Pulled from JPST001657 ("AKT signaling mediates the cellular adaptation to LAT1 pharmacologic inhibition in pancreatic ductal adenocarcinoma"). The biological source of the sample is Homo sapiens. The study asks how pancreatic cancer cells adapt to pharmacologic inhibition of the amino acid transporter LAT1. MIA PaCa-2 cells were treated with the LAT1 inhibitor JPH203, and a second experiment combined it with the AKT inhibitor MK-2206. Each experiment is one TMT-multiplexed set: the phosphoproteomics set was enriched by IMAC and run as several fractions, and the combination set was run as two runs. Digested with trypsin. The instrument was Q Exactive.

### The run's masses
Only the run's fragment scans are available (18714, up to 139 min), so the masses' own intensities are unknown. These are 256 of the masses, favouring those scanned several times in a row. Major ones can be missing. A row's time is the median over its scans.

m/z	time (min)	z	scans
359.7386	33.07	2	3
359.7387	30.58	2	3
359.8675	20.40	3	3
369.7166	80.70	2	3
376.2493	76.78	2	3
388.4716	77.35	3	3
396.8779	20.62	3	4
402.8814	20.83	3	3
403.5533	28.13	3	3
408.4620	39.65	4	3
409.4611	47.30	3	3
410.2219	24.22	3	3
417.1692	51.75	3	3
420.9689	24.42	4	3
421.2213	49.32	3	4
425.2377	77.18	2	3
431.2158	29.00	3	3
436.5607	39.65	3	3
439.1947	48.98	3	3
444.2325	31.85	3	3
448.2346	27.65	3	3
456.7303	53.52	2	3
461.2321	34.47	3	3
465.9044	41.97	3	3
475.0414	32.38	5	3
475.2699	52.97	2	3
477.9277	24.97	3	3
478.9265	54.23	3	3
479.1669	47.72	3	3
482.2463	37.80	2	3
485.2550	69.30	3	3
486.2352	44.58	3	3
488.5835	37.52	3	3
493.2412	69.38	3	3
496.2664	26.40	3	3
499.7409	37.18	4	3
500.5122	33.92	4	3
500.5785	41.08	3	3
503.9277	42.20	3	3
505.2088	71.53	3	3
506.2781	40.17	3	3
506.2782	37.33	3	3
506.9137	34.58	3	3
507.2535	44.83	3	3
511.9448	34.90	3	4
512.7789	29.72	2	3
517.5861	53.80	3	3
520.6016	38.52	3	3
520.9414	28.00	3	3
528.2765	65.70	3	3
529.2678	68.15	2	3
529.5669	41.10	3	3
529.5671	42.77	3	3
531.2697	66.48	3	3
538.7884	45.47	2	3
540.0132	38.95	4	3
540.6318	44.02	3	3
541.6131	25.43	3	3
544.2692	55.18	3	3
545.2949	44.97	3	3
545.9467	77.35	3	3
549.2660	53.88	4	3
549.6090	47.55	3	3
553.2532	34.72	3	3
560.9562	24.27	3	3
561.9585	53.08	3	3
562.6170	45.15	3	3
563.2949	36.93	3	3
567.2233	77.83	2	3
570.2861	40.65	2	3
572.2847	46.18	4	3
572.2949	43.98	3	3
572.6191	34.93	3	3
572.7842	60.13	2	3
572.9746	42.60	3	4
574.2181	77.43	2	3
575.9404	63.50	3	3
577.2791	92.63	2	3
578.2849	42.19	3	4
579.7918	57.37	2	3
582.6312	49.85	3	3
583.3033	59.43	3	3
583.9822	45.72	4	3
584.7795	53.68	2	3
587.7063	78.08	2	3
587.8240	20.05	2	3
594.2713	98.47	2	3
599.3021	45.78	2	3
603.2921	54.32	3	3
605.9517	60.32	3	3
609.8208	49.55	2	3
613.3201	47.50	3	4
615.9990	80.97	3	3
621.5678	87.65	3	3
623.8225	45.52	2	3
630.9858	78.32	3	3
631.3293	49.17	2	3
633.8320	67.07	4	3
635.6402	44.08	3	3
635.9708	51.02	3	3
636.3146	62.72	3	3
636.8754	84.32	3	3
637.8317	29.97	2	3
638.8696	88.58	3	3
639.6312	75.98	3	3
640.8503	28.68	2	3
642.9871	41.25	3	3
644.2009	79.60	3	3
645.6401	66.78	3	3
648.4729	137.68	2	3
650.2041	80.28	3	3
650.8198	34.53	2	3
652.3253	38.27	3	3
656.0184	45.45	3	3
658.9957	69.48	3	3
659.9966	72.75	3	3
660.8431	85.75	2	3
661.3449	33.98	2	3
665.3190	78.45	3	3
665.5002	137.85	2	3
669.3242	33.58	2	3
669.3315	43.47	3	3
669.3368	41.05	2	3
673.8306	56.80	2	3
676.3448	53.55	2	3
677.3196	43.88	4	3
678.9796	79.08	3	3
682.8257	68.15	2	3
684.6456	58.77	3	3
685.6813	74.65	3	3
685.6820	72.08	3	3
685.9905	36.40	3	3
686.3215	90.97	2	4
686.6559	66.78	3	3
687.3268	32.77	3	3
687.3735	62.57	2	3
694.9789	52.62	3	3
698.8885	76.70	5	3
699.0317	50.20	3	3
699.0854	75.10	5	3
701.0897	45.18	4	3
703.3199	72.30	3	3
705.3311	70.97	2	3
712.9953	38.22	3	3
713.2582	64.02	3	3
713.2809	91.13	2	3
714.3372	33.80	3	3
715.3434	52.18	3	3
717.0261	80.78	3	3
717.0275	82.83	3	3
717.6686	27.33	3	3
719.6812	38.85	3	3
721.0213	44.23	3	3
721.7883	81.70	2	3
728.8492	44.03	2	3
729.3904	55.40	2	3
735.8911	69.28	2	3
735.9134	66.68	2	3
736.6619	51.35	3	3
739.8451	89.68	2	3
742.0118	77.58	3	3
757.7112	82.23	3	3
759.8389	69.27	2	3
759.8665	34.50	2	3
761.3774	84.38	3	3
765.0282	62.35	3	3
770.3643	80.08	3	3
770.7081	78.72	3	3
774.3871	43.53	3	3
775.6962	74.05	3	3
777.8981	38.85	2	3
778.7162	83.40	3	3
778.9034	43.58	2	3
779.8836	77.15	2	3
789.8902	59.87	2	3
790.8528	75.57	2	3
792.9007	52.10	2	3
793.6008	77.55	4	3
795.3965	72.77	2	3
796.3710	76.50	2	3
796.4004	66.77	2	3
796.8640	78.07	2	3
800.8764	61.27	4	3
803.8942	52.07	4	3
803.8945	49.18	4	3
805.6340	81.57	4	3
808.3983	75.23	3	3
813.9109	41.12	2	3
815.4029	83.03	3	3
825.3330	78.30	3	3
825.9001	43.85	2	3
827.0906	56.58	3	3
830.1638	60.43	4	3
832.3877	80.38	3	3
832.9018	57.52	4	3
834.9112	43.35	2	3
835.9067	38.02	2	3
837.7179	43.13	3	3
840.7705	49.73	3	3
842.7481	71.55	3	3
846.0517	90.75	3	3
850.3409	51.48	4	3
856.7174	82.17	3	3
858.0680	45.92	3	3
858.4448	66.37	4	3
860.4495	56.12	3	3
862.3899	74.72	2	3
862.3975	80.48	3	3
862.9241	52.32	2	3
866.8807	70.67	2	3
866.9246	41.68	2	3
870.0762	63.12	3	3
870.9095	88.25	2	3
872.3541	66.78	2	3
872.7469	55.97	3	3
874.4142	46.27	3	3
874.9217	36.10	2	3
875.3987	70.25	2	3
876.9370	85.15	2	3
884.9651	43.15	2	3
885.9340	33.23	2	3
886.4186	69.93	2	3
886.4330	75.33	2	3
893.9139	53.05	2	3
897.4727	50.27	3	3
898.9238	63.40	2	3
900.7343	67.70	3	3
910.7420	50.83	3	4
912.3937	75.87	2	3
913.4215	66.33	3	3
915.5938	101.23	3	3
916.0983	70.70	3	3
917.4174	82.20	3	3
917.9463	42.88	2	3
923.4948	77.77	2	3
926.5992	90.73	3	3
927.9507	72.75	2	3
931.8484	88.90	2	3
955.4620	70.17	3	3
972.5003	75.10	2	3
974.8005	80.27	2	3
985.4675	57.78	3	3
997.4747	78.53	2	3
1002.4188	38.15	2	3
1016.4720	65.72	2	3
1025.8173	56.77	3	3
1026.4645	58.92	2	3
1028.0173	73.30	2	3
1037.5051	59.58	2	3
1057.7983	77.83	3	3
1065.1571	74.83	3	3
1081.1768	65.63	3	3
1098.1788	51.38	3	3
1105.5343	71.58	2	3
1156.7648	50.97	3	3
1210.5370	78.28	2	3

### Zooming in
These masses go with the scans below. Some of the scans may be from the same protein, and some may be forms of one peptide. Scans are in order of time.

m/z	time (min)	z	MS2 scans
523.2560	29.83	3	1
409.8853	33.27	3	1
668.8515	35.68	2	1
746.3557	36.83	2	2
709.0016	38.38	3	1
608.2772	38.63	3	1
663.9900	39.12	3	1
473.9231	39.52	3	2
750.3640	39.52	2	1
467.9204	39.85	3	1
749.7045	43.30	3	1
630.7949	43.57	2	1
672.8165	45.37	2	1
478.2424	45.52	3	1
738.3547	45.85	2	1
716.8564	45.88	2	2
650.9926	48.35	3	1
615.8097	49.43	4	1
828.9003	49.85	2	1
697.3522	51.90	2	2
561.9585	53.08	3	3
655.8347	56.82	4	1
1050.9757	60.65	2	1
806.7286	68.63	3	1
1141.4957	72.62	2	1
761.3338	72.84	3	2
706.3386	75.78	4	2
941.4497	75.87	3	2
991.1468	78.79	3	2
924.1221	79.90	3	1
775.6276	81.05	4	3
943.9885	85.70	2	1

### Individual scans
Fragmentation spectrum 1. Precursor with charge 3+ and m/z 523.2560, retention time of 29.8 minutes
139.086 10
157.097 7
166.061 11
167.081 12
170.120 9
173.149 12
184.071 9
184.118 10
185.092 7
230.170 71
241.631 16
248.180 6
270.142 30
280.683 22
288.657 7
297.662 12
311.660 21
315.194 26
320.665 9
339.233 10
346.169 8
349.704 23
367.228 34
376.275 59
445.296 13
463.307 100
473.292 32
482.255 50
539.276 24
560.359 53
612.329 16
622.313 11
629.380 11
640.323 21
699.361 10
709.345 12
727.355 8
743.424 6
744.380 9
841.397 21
Candidates, best first:
#1 [+229.1629]-HDGTSNS[+79.9663]PSK[+229.1629] - high, 95%
Peaks accounted for: 463.307 y2 | 230.170 whole tag | 376.275 y1 | 560.359 y3 | 482.255 b2 | 367.228 b1 | 270.142 b3(2+) | 315.194 y4-H3PO4(2+) | 539.276 b3 | 280.683 y3(2+) | 311.660 b4-H2O(2+) | 640.323 b4 | 841.397 b6 | 612.329 a4 | 241.631 b2(2+) | 445.296 y2-H2O | 167.081 PS-H2O internal | 709.345 b5-H2O | 622.313 b4-H2O | 629.380 y4-H3PO4 | 339.233 a1 | 699.361 a5 | 184.118 b1(2+) | 320.665 b4(2+) | 727.355 b5 | 185.092 PS internal | 157.097 PS-CO internal | 743.424 y5-H3PO4

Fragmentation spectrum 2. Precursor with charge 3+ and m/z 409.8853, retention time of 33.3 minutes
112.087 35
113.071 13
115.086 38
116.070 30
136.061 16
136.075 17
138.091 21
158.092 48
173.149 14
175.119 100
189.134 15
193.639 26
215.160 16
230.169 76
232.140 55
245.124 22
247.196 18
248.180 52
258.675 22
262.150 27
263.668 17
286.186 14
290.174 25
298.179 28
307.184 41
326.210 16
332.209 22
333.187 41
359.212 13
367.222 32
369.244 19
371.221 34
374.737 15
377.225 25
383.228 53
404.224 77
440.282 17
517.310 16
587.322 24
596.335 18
Candidates, best first:
#1 [+229.1629]-RAS[+79.9663]SIAASR - low, 60%
#2 [+229.1629]-RASS[+79.9663]IAASR - very low, 35%
Peaks accounted for, taking the likeliest candidate: 175.119 y1 | 404.224 y4 | 230.169 whole tag | 158.092 y1-NH3 | 307.184 b4-H3PO4(2+) | 333.187 y3 | 112.087 immonium R-NH3 | 262.150 y2 | 193.639 b1(2+) | 377.225 prec-H3PO4(3+) | 245.124 y2-NH3 | 263.668 b3-H3PO4(2+) | 440.282 b2-NH3 | 517.310 y5

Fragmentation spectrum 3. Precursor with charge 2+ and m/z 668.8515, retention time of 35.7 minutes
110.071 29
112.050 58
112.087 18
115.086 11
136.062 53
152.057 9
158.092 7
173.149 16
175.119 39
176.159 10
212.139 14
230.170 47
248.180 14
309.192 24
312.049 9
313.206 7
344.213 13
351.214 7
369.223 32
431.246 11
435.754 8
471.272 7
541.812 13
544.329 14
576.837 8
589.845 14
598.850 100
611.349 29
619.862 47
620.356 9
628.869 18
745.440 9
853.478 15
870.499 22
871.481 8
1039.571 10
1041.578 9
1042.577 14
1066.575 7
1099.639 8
Candidates, best first:
#1 [+229.1629]-NSISRT[+79.9663]PPR - high, 95%
Peaks accounted for: 230.170 whole tag | 619.862 prec-H3PO4(2+) | 175.119 y1 | 369.223 y3 | 870.499 b6-H3PO4 | 112.087 immonium R-NH3 | 544.329 b3 | 344.213 b1 | 431.246 b2 | 435.754 b6-H3PO4(2+) | 158.092 y1-NH3 | 351.214 y3-H2O

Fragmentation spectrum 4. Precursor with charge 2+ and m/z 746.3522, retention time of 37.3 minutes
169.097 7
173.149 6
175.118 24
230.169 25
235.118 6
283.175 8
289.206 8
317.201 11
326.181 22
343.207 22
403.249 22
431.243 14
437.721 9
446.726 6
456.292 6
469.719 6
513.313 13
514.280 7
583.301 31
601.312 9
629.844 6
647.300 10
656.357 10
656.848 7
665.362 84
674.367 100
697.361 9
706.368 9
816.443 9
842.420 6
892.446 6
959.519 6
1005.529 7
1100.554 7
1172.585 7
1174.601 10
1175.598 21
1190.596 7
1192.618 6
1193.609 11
Candidates, best first:
#1 [+229.1629]-SNM[+15.9949]S[+79.9663]PHGLPAR - very high, 99%
Peaks accounted for: 230.169 whole tag | 175.118 y1 | 343.207 y3 | 326.181 y3-NH3 | 403.249 a2 | 431.243 b2 | 513.313 y5 | 317.201 b1 | 647.300 b4-H3PO4 | 697.361 prec-H3PO4(2+) | 816.443 y8-H3PO4 | 289.206 a1 | 514.280 b3-CH4SO | 469.719 b7-H3PO4(2+) | 456.292 y4

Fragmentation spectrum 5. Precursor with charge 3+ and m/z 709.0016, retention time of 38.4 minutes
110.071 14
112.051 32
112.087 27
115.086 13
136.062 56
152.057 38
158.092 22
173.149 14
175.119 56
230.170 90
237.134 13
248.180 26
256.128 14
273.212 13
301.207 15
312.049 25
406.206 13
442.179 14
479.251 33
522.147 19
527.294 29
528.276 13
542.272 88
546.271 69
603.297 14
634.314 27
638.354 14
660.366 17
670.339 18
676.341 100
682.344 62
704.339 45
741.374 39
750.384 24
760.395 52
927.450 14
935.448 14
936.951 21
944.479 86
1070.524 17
Candidates, best first:
#1 [+229.1629]-GGSDGTPRGS[+79.9663]PSPASVSSGR - high, 90%
Peaks accounted for: 676.341 prec-H3PO4(3+) | 230.170 whole tag | 542.272 b10-H3PO4(2+) | 944.479 y10 | 546.271 b4 | 175.119 y1 | 760.395 y8 | 704.339 b6 | 741.374 y16-H3PO4(2+) | 479.251 b8(2+) | 112.087 immonium R-NH3 | 634.314 b12-H3PO4(2+) | 158.092 y1-NH3 | 1070.524 y12-H3PO4 | 256.128 GTP internal | 603.297 b5 | 927.450 y10-NH3 | 406.206 y4

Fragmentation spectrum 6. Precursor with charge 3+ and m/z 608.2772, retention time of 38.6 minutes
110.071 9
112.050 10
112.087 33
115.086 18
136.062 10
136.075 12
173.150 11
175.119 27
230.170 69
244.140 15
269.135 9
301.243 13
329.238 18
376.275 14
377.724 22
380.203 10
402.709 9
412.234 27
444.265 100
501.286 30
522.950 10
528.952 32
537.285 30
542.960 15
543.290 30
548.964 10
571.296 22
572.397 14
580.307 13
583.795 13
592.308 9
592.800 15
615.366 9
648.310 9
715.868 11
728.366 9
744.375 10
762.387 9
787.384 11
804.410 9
Candidates, best first:
#1 [+229.1629]-VDGPRS[+79.9663]PSYGRS[+79.9663]R - moderate, 80%
#2 [+229.1629]-VDGPRS[+79.9663]PS[+79.9663]YGRSR - very low, 20%
Peaks accounted for, taking the likeliest candidate: 444.265 b2 | 230.170 whole tag | 112.087 immonium R-NH3 | 501.286 b3 | 412.234 b6-H3PO4(2+) | 175.119 y1 | 377.724 b5(2+) | 329.238 b1 | 244.140 y2-H3PO4 | 301.243 a1 | 136.075 immonium Y | 402.709 y7-H3PO4(2+) | 804.410 y7-H3PO4

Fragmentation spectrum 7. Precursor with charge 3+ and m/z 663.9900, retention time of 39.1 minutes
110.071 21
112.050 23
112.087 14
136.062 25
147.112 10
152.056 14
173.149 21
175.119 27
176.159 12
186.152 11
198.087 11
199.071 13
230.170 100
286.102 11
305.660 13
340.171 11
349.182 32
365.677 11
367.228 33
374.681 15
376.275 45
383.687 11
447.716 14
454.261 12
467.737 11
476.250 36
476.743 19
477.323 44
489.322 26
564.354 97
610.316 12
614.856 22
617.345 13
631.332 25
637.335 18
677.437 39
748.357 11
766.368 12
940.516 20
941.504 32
Candidates, best first:
#1 [+229.1629]-HSSS[+79.9663]SSQSSEISTK[+229.1629] - low, 50%
#2 [+229.1629]-HSS[+79.9663]SSSQSSEISTK[+229.1629] - low, 40%
#3 [+229.1629]-HSSSS[+79.9663]SQSSEISTK[+229.1629] - very low, 5%
Peaks accounted for, taking the likeliest candidate: 230.170 whole tag | 564.354 y3 | 376.275 y1 | 477.323 y2 | 677.437 y4 | 367.228 b1 | 631.332 prec-H3PO4(3+) | 110.071 immonium H | 305.660 b4-H3PO4(2+) | 610.316 b4-H3PO4 | 454.261 b2

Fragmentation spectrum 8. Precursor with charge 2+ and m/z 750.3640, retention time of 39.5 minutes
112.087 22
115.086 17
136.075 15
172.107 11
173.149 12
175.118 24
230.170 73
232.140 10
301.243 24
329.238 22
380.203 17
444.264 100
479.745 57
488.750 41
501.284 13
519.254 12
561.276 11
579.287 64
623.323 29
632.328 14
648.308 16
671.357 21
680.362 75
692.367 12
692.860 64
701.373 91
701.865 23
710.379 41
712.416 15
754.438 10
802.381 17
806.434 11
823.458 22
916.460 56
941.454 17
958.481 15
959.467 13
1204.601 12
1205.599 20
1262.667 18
Candidates, best first:
#1 [+229.1629]-VDGPRS[+79.9663]PSYGR - very high, 99%
Peaks accounted for: 444.264 b2 | 701.373 prec-H3PO4(2+) | 230.170 whole tag | 579.287 y5 | 479.745 y9-H3PO4(2+) | 175.118 y1 | 301.243 a1 | 329.238 b1 | 112.087 immonium R-NH3 | 823.458 b6-H3PO4 | 648.308 y6-H3PO4 | 136.075 immonium Y | 958.481 y9-H3PO4 | 501.284 b3 | 561.276 y5-H2O | 754.438 b5 | 232.140 y2

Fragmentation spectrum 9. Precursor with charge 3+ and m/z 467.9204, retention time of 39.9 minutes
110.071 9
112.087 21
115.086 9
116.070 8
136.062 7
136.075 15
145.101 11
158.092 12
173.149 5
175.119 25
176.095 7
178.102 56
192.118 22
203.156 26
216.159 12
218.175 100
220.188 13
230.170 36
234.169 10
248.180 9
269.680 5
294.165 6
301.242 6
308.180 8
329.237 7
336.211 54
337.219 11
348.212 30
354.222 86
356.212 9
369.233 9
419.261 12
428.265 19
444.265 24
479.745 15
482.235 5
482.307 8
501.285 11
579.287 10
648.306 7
Against scan 8, this peptide measures about 97.97 Da lighter. Recurring here: scan 8's b1, b2, b3, y1 and y5.
Candidates, best first:
#1 [+229.1629]-VDGPRS[-18.0106]PSYGR - high, 90%
Peaks accounted for: 230.170 whole tag | 175.119 y1 | 444.265 b2 | 112.087 immonium R-NH3 | 479.745 y9(2+) | 136.075 immonium Y | 158.092 y1-NH3 | 501.285 b3 | 579.287 y5 | 648.306 y6 | 329.237 b1 | 301.242 a1 | 482.235 y4

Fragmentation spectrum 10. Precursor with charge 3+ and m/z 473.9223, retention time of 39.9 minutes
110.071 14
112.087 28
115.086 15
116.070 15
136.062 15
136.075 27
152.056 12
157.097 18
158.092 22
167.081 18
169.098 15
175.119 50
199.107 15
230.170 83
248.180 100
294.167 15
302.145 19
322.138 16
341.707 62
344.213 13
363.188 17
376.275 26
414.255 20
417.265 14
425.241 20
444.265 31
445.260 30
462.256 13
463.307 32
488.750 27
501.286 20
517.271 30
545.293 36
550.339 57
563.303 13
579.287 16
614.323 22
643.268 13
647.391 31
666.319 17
Relative to scan 9, this peptide measures about 18.01 Da heavier. Recurring here: scan 9's b2, b3, y1 and y5. Shifted by that mass, divided by the ion's charge: scan 9's y6 to 666.319, y9(2+) to 488.750.
Candidates, best first:
#1 [+229.1629]-VDGPRSPSYGR - very high, 99%
Peaks accounted for: 230.170 whole tag | 175.119 y1 | 444.265 b2 | 112.087 immonium R-NH3 | 488.750 y9(2+) | 136.075 immonium Y | 614.323 b10-H2O(2+) | 158.092 y1-NH3 | 501.286 b3 | 666.319 y6 | 579.287 y5

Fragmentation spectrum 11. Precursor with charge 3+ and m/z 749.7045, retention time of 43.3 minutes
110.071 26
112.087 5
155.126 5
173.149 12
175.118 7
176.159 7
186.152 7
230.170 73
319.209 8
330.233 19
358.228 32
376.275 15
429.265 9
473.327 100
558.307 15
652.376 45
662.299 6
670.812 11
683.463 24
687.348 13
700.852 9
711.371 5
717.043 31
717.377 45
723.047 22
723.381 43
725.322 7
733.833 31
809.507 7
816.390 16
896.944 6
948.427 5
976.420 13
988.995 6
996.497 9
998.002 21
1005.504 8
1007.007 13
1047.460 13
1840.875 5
Candidates, best first:
#1 [+229.1629]-QAEEEC[+57.0215]AHRGS[+79.9663]PLPK[+229.1629] - very high, 99%
Peaks accounted for: 473.327 y2 | 230.170 whole tag | 717.377 prec-H3PO4(3+) 13C | 358.228 b1 | 733.833 b11-H3PO4(2+) | 717.043 prec-H3PO4(3+) | 110.071 immonium H | 683.463 y4 | 330.233 a1 | 816.390 b5 | 558.307 b3 | 376.275 y1 | 687.348 b4 | 976.420 b6 | 1047.460 b7 | 670.812 b9(2+) | 429.265 b2 | 809.507 y6-H3PO4 | 662.299 b9-NH3(2+) | 948.427 a6 | 112.087 immonium R-NH3

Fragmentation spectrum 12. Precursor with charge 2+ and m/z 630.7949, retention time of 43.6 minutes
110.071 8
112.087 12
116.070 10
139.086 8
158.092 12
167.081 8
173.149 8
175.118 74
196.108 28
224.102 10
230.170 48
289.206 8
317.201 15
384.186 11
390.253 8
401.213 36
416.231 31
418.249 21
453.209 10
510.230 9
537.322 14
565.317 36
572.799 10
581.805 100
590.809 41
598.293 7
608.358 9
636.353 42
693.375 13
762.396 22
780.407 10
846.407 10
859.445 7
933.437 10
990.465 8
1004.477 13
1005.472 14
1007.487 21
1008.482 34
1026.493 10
Candidates, best first:
#1 [+229.1629]-STFAGS[+79.9663]PER - very high, 99%
Peaks accounted for: 581.805 prec-H3PO4(2+) | 175.118 y1 | 230.170 whole tag | 636.353 b4 | 565.317 b3 | 401.213 y3 | 762.396 b6-H3PO4 | 418.249 b2 | 317.201 b1 | 537.322 a3 | 693.375 b5 | 112.087 immonium R-NH3 | 158.092 y1-NH3 | 384.186 y3-NH3 | 846.407 y8-H3PO4 | 608.358 a4 | 289.206 a1 | 390.253 a2 | 598.293 y6-H3PO4 | 859.445 b7-H3PO4

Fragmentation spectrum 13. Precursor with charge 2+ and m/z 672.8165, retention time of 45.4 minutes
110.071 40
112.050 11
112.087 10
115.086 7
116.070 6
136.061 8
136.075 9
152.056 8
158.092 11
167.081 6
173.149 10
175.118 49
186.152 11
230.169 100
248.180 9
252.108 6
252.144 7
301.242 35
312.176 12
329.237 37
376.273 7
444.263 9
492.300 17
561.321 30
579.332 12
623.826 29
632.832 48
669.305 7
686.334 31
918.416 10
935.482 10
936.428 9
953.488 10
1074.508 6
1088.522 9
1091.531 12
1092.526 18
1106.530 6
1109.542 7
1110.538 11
Candidates, best first:
#1 [+229.1629]-VYS[+79.9663]PYNHR - very high, 98%
Peaks accounted for: 230.169 whole tag | 175.118 y1 | 110.071 immonium H | 329.237 b1 | 301.242 a1 | 686.334 y5 | 561.321 b3-H3PO4 | 623.826 prec-H3PO4(2+) | 492.300 b2 | 312.176 y2 | 158.092 y1-NH3 | 935.482 b6-H3PO4 | 918.416 y7-H3PO4 | 112.087 immonium R-NH3 | 136.075 immonium Y | 669.305 y5-NH3 | 252.108 NH internal

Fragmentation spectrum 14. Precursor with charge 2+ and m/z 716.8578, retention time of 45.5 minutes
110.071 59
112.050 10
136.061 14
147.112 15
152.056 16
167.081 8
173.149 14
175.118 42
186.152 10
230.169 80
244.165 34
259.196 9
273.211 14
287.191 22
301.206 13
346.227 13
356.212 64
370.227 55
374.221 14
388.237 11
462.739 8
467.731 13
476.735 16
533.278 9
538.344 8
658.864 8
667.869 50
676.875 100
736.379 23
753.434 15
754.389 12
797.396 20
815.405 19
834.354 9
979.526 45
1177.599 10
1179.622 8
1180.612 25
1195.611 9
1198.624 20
Candidates, best first:
#1 [+229.1629]-GS[+79.9663]PETNHLIR - very high, 99%
Peaks accounted for: 230.169 whole tag | 356.212 b2-H3PO4 | 110.071 immonium H | 667.869 prec-H3PO4(2+) | 979.526 y8 | 175.118 y1 | 287.191 b1 | 797.396 b6-H3PO4 | 753.434 y6 | 467.731 b7-H3PO4(2+) | 259.196 a1 | 538.344 y4

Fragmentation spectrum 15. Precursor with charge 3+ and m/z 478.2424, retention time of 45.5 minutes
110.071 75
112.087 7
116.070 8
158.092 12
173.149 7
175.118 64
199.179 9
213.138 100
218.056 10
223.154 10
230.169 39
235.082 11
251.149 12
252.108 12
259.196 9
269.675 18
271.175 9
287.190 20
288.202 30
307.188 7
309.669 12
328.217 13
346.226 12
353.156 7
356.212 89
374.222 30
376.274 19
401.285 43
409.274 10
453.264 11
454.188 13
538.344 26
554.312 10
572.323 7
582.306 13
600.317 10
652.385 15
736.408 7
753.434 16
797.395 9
The same neutral mass as scan 14, at another charge and at about the same time. The peaks in common include that scan's b1, y1, y4 and y6.
Candidates, best first:
#1 [+229.1629]-GS[+79.9663]PETNHLIR - very high, 99%
Peaks accounted for: 356.212 b2-H3PO4 | 110.071 immonium H | 175.118 y1 | 401.285 y3 | 230.169 whole tag | 288.202 y2 | 538.344 y4 | 287.190 b1 | 269.675 y4(2+) | 753.434 y6 | 652.385 y5 | 454.188 b2 | 582.306 b4-H3PO4 | 252.108 NH internal | 158.092 y1-NH3 | 251.149 HL internal | 453.264 b3-H3PO4 | 223.154 HL-CO internal | 259.196 a1 | 797.395 b6-H3PO4 | 271.175 y2-NH3 | 736.408 y6-NH3 | 112.087 immonium R-NH3 | 353.156 TNH internal

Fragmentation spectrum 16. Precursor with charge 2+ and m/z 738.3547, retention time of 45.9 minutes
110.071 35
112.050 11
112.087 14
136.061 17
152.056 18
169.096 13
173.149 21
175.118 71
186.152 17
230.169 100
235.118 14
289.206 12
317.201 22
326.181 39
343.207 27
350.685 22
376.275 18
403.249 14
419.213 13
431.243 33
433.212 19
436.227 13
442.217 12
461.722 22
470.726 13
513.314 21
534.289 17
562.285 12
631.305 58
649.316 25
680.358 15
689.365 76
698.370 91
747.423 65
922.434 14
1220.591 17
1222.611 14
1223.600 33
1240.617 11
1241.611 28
Compared with scan 4, the neutral mass is about 16.00 Da lighter. The peaks in common include scan 4's b1, b2, y1, y3 and y5.
Candidates, best first:
#1 [+229.1629]-SNMS[+79.9663]PHGLPAR - very high, 99%
Peaks accounted for: 230.169 whole tag | 689.365 prec-H3PO4(2+) | 175.118 y1 | 747.423 y7 | 631.305 b4-H3PO4 | 326.181 y3-NH3 | 110.071 immonium H | 431.243 b2 | 343.207 y3 | 317.201 b1 | 461.722 b7-H3PO4(2+) | 513.314 y5 | 433.212 b6-H3PO4(2+) | 534.289 a3 | 235.118 PH internal | 112.087 immonium R-NH3 | 922.434 b7-H3PO4 | 403.249 a2 | 169.096 PA internal | 562.285 b3 | 289.206 a1

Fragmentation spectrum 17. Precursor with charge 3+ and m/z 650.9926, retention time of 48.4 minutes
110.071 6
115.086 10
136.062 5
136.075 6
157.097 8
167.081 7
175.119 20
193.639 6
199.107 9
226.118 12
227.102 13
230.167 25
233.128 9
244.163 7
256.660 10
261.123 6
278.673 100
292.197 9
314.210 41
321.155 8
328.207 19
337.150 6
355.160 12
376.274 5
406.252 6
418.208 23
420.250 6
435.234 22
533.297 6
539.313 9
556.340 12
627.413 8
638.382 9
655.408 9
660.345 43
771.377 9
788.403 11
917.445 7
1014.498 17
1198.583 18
Candidates, best first:
#1 [+229.1629]-RTS[+79.9663]VPSPEQPQPYR - high, 95%
Peaks accounted for: 278.673 b3-H3PO4(2+) | 660.345 y5 | 418.208 y3-NH3 | 435.234 y3 | 175.119 y1 | 328.207 b4-H3PO4(2+) | 1198.583 y10 | 1014.498 y8 | 227.102 PE internal | 226.118 QP internal | 355.160 PEQ internal | 556.340 b3-H3PO4 | 788.403 y6 | 233.128 PY-CO internal | 655.408 b4-H3PO4 | 771.377 y6-NH3 | 199.107 PE-CO internal | 321.155 y2-NH3 | 917.445 y7 | 244.163 b2(2+) | 193.639 b1(2+) | 420.250 b6-H3PO4(2+) | 261.123 PY internal | 136.075 immonium Y | 337.150 PEQ-H2O internal | 533.297 b8-H3PO4(2+)

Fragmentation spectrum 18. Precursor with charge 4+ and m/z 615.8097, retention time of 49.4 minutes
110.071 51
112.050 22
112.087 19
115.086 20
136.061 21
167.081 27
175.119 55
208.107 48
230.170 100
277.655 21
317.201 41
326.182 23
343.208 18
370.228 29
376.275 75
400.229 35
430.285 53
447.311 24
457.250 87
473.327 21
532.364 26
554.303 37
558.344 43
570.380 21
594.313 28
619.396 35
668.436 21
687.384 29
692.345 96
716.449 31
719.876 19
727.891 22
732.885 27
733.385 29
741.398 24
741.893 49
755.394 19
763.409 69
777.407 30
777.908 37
Candidates, best first:
#1 [+229.1629]-SLQEEQSRPPTAVSS[+79.9663]PGGPAR - high, 85%
#2 [+229.1629]-SLQEEQSRPPTAVS[+79.9663]SPGGPAR - very low, 10%
Peaks accounted for, taking the likeliest candidate: 230.170 whole tag | 457.250 y5 | 175.119 y1 | 430.285 b2 | 741.893 b11(2+) | 558.344 b3 | 317.201 b1 | 777.908 b12(2+) 13C | 554.303 y6 | 400.229 y4 | 777.407 b12(2+) | 687.384 b4 | 733.385 b11-H2O(2+) 13C | 594.313 b8(2+) | 732.885 b11-H2O(2+) | 326.182 y3-NH3 | 277.655 y6(2+) | 112.087 immonium R-NH3 | 343.208 y3

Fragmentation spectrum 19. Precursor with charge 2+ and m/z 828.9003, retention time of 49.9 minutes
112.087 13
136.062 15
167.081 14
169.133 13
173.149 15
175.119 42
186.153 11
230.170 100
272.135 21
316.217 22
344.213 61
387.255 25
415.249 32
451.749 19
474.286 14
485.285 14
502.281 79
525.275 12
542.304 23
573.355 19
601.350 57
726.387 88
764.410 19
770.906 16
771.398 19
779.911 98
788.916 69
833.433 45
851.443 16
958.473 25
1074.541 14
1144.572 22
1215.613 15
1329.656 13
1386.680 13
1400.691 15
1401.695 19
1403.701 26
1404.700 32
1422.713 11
Candidates, best first:
#1 [+229.1629]-NASVYS[+79.9663]PSGPVNR - high, 95%
Peaks accounted for: 230.170 whole tag | 779.911 prec-H3PO4(2+) | 726.387 y7 | 502.281 b3 | 344.213 b1 | 601.350 b4 | 833.433 b6-H3PO4 | 175.119 y1 | 415.249 b2 | 387.255 a2 | 958.473 y9-H3PO4 | 542.304 y5 | 1144.572 y11-H3PO4 | 316.217 a1 | 272.135 y2-NH3 | 573.355 a4 | 764.410 b5 | 1215.613 y12-H3PO4 | 485.285 y4 | 1074.541 b9-H3PO4 | 474.286 a3 | 112.087 immonium R-NH3 | 525.275 y5-NH3

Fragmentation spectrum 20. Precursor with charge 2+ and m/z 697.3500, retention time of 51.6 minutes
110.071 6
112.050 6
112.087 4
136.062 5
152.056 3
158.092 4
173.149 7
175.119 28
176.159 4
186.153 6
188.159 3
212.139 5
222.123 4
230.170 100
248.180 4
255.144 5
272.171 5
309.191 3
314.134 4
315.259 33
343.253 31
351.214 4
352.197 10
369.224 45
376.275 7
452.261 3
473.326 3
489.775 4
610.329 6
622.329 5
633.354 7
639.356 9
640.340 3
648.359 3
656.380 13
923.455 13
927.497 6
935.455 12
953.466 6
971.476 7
Candidates, best first:
#1 [+229.1629]-IPTDTST[+79.9663]PPR - high, 90%
Peaks accounted for: 230.170 whole tag | 369.224 y3 | 315.259 a1 | 343.253 b1 | 175.119 y1 | 656.380 b4 | 352.197 y3-NH3 | 927.497 b7-H3PO4 | 953.466 y9-H3PO4 | 272.171 y2 | 255.144 y2-NH3 | 314.134 PTD internal | 351.214 y3-H2O | 158.092 y1-NH3 | 112.087 immonium R-NH3 | 640.340 y6-H3PO4 | 648.359 prec-H3PO4(2+) | 452.261 y4-H3PO4

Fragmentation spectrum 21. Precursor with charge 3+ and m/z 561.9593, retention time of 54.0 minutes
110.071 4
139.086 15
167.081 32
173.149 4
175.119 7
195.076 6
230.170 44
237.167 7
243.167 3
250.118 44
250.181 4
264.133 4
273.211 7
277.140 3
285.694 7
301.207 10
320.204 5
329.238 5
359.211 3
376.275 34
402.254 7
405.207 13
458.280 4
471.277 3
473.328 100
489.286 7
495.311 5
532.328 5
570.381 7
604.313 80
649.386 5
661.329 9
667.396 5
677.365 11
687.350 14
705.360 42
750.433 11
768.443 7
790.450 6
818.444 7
Candidates, best first:
#1 [+229.1629]-ATSDTLES[+79.9663]PPK[+229.1629] - very high, 99%
Peaks accounted for: 473.328 y2 | 604.313 b4 | 230.170 whole tag | 705.360 b5 | 376.275 y1 | 687.350 b5-H2O | 677.365 a5 | 301.207 b1 | 402.254 b2 | 570.381 y3 | 818.444 b6 | 489.286 b3 | 237.167 y2(2+) | 768.443 y5-H3PO4 | 273.211 a1 | 285.694 y3(2+) | 790.450 a6 | 320.204 y4-H3PO4(2+) | 471.277 b3-H2O

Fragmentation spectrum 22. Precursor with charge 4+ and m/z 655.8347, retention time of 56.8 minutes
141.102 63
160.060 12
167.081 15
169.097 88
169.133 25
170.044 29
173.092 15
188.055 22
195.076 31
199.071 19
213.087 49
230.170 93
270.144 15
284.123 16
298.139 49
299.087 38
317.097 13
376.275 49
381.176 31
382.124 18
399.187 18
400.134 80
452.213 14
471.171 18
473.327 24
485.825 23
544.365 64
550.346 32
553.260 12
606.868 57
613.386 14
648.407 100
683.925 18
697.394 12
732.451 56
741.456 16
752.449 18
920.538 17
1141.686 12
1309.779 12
Candidates, best first: unidentified

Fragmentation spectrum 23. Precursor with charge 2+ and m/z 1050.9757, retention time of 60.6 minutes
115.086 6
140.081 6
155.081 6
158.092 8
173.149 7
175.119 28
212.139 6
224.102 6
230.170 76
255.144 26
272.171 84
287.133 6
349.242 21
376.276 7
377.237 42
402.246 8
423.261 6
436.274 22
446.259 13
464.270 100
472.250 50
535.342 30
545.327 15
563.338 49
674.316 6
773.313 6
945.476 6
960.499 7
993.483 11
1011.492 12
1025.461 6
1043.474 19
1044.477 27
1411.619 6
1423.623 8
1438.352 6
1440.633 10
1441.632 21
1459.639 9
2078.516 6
Candidates, best first:
#1 [+229.1629]-FSVPSGSS[+79.9663]PGSQSDAEPR - low, 60%
#2 [+229.1629]-FSVPS[+79.9663]GSSPGSQSDAEPR - very low, 15%
#3 [+229.1629]-FSVPSGS[+79.9663]SPGSQSDAEPR - very low, 15%
Peaks accounted for, taking the likeliest candidate: 464.270 b2 | 272.171 y2 | 230.170 whole tag | 472.250 y4 | 563.338 b3 | 377.237 b1 | 535.342 a3 | 175.119 y1 | 255.144 y2-NH3 | 436.274 a2 | 349.242 a1 | 1043.474 y10 | 545.327 b3-H2O | 446.259 b2-H2O | 1440.633 y15-H3PO4 | 158.092 y1-NH3 | 960.499 b8-H3PO4 | 155.081 PG internal | 1025.461 y10-H2O

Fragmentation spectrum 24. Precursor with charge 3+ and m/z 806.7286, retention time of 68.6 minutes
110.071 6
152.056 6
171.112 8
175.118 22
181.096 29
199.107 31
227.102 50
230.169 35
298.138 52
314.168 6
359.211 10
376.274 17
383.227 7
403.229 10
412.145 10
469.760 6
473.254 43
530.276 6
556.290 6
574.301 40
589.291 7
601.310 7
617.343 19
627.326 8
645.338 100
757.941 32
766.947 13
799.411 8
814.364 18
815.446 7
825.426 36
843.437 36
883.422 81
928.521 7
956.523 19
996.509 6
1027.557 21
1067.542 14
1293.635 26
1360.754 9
Candidates, best first:
#1 [+229.1629]-GADTAPTLAPEALPS[+79.9663]QGEVER - very high, 99%
Peaks accounted for: 645.338 b5 | 883.422 y8-H3PO4 | 298.138 APE internal | 227.102 PE internal | 473.254 b3 | 574.301 b4 | 825.426 b7-H2O | 843.437 b7 | 230.169 whole tag | 199.107 PT internal | 181.096 PT-H2O internal | 1293.635 y12-H3PO4 | 175.118 y1 | 1027.557 b9 | 617.343 a5 | 956.523 b8 | 1067.542 y10-H3PO4 | 403.229 y3 | 627.326 b5-H2O | 171.112 PT-CO internal | 589.291 y5 | 383.227 APTL internal | 928.521 a8 | 815.446 a7 | 996.509 y9-H3PO4 | 314.168 EAL internal | 556.290 b4-H2O

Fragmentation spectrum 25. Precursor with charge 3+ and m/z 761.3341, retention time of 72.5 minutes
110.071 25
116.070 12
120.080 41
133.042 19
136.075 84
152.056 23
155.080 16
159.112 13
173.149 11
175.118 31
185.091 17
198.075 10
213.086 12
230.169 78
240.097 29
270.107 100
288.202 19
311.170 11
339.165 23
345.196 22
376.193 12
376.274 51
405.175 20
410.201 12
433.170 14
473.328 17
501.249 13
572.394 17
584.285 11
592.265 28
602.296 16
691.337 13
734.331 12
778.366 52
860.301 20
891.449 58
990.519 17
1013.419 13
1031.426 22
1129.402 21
Candidates, best first:
#1 [+229.1629]-DSS[+79.9663]TC[+57.0215]PGDYVLSVSENSR - low, 50%
#2 [+229.1629]-DS[+79.9663]STC[+57.0215]PGDYVLSVSENSR - very low, 30%
#3 [+229.1629]-DSST[+79.9663]C[+57.0215]PGDYVLSVSENSR - very low, 15%
Peaks accounted for, taking the likeliest candidate: 270.107 PGD internal | 136.075 immonium Y | 230.169 whole tag | 891.449 y8 | 778.366 y7 | 175.118 y1 | 592.265 y5 | 345.196 b1 | 1031.426 b8-H3PO4 | 1129.402 b8 | 860.301 b5 | 133.042 immonium C(cam) | 990.519 y9 | 602.296 b4-H3PO4 | 433.170 PGDY internal | 501.249 b3-H3PO4 | 691.337 y6 | 376.193 y3

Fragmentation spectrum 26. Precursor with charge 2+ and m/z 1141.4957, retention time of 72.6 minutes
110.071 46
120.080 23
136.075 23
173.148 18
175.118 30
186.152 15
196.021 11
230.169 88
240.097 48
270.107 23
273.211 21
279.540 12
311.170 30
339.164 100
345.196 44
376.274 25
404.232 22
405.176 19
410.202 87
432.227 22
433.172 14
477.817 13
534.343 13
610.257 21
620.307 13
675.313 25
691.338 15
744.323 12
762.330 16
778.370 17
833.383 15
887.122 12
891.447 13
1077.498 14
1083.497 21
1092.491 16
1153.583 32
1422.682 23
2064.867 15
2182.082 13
Candidates, best first:
#1 [+229.1629]-DSS[+79.9663]TC[+57.0215]PGDYVLSVSENSR - low, 45%
#2 [+229.1629]-DSST[+79.9663]C[+57.0215]PGDYVLSVSENSR - low, 45%
Peaks accounted for, taking the likeliest candidate: 230.169 whole tag | 345.196 b1 | 1153.583 y10 | 175.118 y1 | 270.107 PGD internal | 1422.682 y13 | 136.075 immonium Y | 404.232 a2 | 432.227 b2 | 778.370 y7 | 762.330 b5-H3PO4 | 691.338 y6 | 833.383 y15-H2O(2+) | 433.172 PGDY internal | 891.447 y8

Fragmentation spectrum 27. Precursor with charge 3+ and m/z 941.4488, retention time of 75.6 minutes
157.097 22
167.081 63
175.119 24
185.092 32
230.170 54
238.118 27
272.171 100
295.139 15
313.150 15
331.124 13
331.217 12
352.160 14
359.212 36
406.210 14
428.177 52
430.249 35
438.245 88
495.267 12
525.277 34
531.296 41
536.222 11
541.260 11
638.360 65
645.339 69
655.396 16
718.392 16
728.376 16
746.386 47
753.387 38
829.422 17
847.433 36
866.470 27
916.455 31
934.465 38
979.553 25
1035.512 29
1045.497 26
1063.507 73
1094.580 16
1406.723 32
Candidates, best first:
#1 [+229.1629]-EATNTTSEPSAPSQDLLDLSPS[+79.9663]PR - very high, 99%
Peaks accounted for: 272.171 y2 | 438.245 y4-H3PO4 | 1063.507 b8 | 645.339 b4 | 638.360 y6-H3PO4 | 167.081 PS-H2O internal | 230.170 whole tag | 428.177 PSQD internal | 746.386 b5 | 531.296 b3 | 934.465 b7 | 753.387 y7-H3PO4 | 847.433 b6 | 359.212 b1 | 430.249 b2 | 525.277 y5-H3PO4 | 185.092 PS internal | 1406.723 y13-H3PO4 | 916.455 b7-H2O | 1035.512 a8 | 866.470 y8-H3PO4 | 1045.497 b8-H2O | 979.553 y9-H3PO4 | 175.119 y1 | 157.097 PS-CO internal | 829.422 b6-H2O | 728.376 b5-H2O | 1094.580 y10-H3PO4 | 718.392 a5 | 313.150 PSQ internal | 295.139 PSQ-H2O internal | 331.124 SQD internal | 331.217 a1 | 541.260 PSQDL internal | 536.222 y4

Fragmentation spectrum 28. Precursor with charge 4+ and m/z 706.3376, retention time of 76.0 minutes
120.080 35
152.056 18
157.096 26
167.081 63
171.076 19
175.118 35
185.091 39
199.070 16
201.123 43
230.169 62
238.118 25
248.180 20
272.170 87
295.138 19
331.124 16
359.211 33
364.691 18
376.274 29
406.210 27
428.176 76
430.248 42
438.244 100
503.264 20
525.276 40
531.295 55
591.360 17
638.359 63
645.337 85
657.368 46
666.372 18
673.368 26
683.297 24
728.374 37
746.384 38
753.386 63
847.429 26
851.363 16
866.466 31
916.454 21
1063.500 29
Same neutral mass as scan 27, at another charge and at about the same time. Recurring here: scan 27's b2, b3, b4, b5, b6, b8, y1 and y2.
Candidates, best first:
#1 [+229.1629]-EATNTTSEPSAPSQDLLDLSPS[+79.9663]PR - high, 95%
Peaks accounted for: 438.244 y4-H3PO4 | 272.170 y2 | 645.337 b4 | 428.176 PSQD internal | 638.359 y6-H3PO4 | 753.386 y7-H3PO4 | 167.081 PS-H2O internal | 230.169 whole tag | 531.295 b3 | 201.123 LS internal | 430.248 b2 | 525.276 y5-H3PO4 | 185.091 PS internal | 746.384 b5 | 728.374 b5-H2O | 175.118 y1 | 359.211 b1 | 866.466 y8-H3PO4 | 1063.500 b8 | 157.096 PS-CO internal | 847.429 b6 | 916.454 b7-H2O | 851.363 y7 | 331.124 SQD internal

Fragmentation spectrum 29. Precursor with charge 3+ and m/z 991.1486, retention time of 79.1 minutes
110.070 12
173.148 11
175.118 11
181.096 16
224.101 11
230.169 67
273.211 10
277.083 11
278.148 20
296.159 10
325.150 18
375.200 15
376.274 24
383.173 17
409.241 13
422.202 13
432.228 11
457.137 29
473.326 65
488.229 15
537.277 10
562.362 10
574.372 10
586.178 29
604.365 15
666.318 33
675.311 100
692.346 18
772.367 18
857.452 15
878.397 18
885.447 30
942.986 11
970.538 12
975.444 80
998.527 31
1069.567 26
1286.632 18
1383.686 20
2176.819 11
Candidates, best first:
#1 [+229.1629]-SNEDPILAPSGT[+79.9663]PPPTIPPDETFGGR - moderate, 65%
#2 [+229.1629]-SNEDPILAPS[+79.9663]GTPPPTIPPDETFGGR - very low, 25%
Peaks accounted for, taking the likeliest candidate: 675.311 b4 | 975.444 y9 | 230.169 whole tag | 666.318 y6 | 998.527 b7 | 885.447 b6 | 1069.567 b8 | 1383.686 y13 | 278.148 PPT-H2O internal | 692.346 y13(2+) | 878.397 y8 | 1286.632 y12 | 325.150 y6-NH3(2+) | 772.367 b5 | 857.452 a6 | 488.229 y9(2+) | 409.241 PPTI internal | 970.538 a7 | 175.118 y1 | 537.277 y5 | 296.159 PPT internal

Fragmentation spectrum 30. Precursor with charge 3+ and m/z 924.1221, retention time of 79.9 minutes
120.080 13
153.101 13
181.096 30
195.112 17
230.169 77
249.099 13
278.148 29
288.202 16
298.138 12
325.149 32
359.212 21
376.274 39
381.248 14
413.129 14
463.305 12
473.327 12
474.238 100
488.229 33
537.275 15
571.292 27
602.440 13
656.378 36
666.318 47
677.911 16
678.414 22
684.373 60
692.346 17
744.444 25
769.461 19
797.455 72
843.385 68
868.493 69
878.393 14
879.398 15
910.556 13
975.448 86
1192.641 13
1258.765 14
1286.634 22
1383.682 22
Candidates, best first:
#1 [+229.1629]-EDPILAPSGT[+79.9663]PPPTIPPDETFGGR - moderate, 75%
#2 [+229.1629]-EDPILAPS[+79.9663]GTPPPTIPPDETFGGR - very low, 25%
Peaks accounted for, taking the likeliest candidate: 474.238 b2 | 975.448 y9 | 230.169 whole tag | 797.455 b5 | 868.493 b6 | 684.373 b4 | 666.318 y6 | 656.378 a4 | 488.229 y9(2+) | 325.149 y6-NH3(2+) | 571.292 b3 | 1286.634 y12 | 1383.682 y13 | 359.212 b1 | 769.461 a5 | 195.112 PP internal | 692.346 y13(2+) | 537.275 y5 | 879.398 y8 13C | 878.393 y8 | 120.080 immonium F | 1192.641 b10-H3PO4

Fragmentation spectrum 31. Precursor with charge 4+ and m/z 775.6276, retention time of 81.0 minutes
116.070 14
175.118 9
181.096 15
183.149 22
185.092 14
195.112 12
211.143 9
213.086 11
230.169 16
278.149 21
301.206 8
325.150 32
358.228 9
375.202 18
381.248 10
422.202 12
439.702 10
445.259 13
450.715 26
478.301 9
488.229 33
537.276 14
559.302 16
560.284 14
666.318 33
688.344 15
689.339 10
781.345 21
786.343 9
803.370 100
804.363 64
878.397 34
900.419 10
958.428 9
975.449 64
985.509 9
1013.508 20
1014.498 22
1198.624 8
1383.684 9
Candidates, best first:
#1 [+229.1629]-AGSNEDPILAPSGT[+79.9663]PPPTIPPDETFGGR - moderate, 70%
#2 [+229.1629]-AGSNEDPILAPS[+79.9663]GTPPPTIPPDETFGGR - very low, 25%
Peaks accounted for, taking the likeliest candidate: 803.370 b6 | 975.449 y9 | 878.397 y8 | 666.318 y6 | 488.229 y9(2+) | 325.150 y6-NH3(2+) | 183.149 PI-CO internal | 781.345 y7 | 1013.508 b8 | 230.169 whole tag | 559.302 b4 | 688.344 b5 | 185.092 PS internal | 537.276 y5 | 445.259 b3 | 195.112 PP internal | 213.086 DP internal | 900.419 b7 | 439.702 y8(2+) | 786.343 b6-NH3 | 1383.684 y13 | 211.143 PI internal | 358.228 b2 | 958.428 y9-NH3 | 985.509 a8 | 175.118 y1 | 301.206 b1

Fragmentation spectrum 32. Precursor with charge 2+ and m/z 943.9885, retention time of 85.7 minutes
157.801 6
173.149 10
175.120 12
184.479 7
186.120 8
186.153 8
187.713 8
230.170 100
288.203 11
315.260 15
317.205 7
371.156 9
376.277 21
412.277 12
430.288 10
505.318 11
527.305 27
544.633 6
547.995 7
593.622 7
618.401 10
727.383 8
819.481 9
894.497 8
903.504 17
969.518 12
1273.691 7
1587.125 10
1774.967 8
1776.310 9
Candidates, best first: not identified

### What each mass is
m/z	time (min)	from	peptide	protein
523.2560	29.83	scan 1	[+229.1629]-HDGTSNS[+79.9663]PSK[+229.1629]	ZNF800
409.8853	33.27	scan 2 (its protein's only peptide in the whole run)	[+229.1629]-RAS[+79.9663]SIAASR (site uncertain)	TTC7A (rests on one peptide)
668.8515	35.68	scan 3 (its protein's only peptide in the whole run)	[+229.1629]-NSISRT[+79.9663]PPR	KATNB1 (rests on one peptide)
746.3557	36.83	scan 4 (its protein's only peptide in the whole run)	[+229.1629]-SNM[+15.9949]S[+79.9663]PHGLPAR	MTA1 (rests on one peptide)
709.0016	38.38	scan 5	[+229.1629]-GGSDGTPRGS[+79.9663]PSPASVSSGR	ARAF
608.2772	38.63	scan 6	[+229.1629]-VDGPRS[+79.9663]PSYGRS[+79.9663]R (site uncertain)	SRSF1
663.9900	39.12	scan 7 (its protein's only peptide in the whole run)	[+229.1629]-HSSS[+79.9663]SSQSSEISTK[+229.1629] (site uncertain)	ITGB1BP1 (rests on one peptide)
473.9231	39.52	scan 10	[+229.1629]-VDGPRSPSYGR	SRSF1
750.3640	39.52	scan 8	[+229.1629]-VDGPRS[+79.9663]PSYGR	SRSF1
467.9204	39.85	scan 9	[+229.1629]-VDGPRS[-18.0106]PSYGR	SRSF1
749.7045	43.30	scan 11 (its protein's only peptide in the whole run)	[+229.1629]-QAEEEC[+57.0215]AHRGS[+79.9663]PLPK[+229.1629]	DNTTIP1 (rests on one peptide)
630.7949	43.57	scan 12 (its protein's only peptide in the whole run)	[+229.1629]-STFAGS[+79.9663]PER	CWF19L2 (rests on one peptide)
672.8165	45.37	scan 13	[+229.1629]-VYS[+79.9663]PYNHR	TOPORS
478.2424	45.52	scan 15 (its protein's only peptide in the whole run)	[+229.1629]-GS[+79.9663]PETNHLIR	CDCA2 (rests on one peptide)
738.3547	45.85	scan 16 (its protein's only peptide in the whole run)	[+229.1629]-SNMS[+79.9663]PHGLPAR	MTA1 (rests on one peptide)
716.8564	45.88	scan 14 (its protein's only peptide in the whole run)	[+229.1629]-GS[+79.9663]PETNHLIR	CDCA2 (rests on one peptide)
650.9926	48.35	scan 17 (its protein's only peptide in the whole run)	[+229.1629]-RTS[+79.9663]VPSPEQPQPYR	DENND1A (rests on one peptide)
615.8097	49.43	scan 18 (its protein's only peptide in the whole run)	[+229.1629]-SLQEEQSRPPTAVSS[+79.9663]PGGPAR (site uncertain)	SLC4A1AP (rests on one peptide)
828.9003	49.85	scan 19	[+229.1629]-NASVYS[+79.9663]PSGPVNR	TOPORS
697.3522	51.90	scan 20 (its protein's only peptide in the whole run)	[+229.1629]-IPTDTST[+79.9663]PPR	CLOCK (rests on one peptide)
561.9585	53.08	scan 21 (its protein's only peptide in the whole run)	[+229.1629]-ATSDTLES[+79.9663]PPK[+229.1629]	USP1 (rests on one peptide)
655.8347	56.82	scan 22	unknown	-
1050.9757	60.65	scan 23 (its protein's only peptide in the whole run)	[+229.1629]-FSVPSGSS[+79.9663]PGSQSDAEPR (site uncertain)	CEP192 (rests on one peptide)
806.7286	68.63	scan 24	[+229.1629]-GADTAPTLAPEALPS[+79.9663]QGEVER	PELP1
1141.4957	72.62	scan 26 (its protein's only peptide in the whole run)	[+229.1629]-DSS[+79.9663]TC[+57.0215]PGDYVLSVSENSR (site uncertain)	CRKL (rests on one peptide)
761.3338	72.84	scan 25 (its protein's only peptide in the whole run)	[+229.1629]-DSS[+79.9663]TC[+57.0215]PGDYVLSVSENSR (site uncertain)	CRKL (rests on one peptide)
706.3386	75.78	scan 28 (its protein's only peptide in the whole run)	[+229.1629]-EATNTTSEPSAPSQDLLDLSPS[+79.9663]PR	TOM1L1 (rests on one peptide)
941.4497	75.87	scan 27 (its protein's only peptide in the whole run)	[+229.1629]-EATNTTSEPSAPSQDLLDLSPS[+79.9663]PR	TOM1L1 (rests on one peptide)
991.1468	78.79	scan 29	[+229.1629]-SNEDPILAPSGT[+79.9663]PPPTIPPDETFGGR (site uncertain)	PELP1
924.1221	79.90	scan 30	[+229.1629]-EDPILAPSGT[+79.9663]PPPTIPPDETFGGR (site uncertain)	PELP1
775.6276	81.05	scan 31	[+229.1629]-AGSNEDPILAPSGT[+79.9663]PPPTIPPDETFGGR (site uncertain)	PELP1
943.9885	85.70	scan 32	unknown	-

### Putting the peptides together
- Scans 6, 8, 9 and 10: 2 peptides of Serine/arginine-rich splicing factor 1 (SRSF1, Q07955). These scans cover residues 194-206 of its 248 residues.
- Scans 13 and 19: 2 peptides of E3 ubiquitin-protein ligase Topors (TOPORS, Q9NS56). These scans cover residues 189-201 and 583-590 of its 1045 residues.
- Scans 24, 29, 30 and 31: 4 peptides of Proline-, glutamic acid- and leucine-rich protein 1 (PELP1, Q8IZL8). These scans cover residues 732-759 and 1019-1039 of its 1130 residues.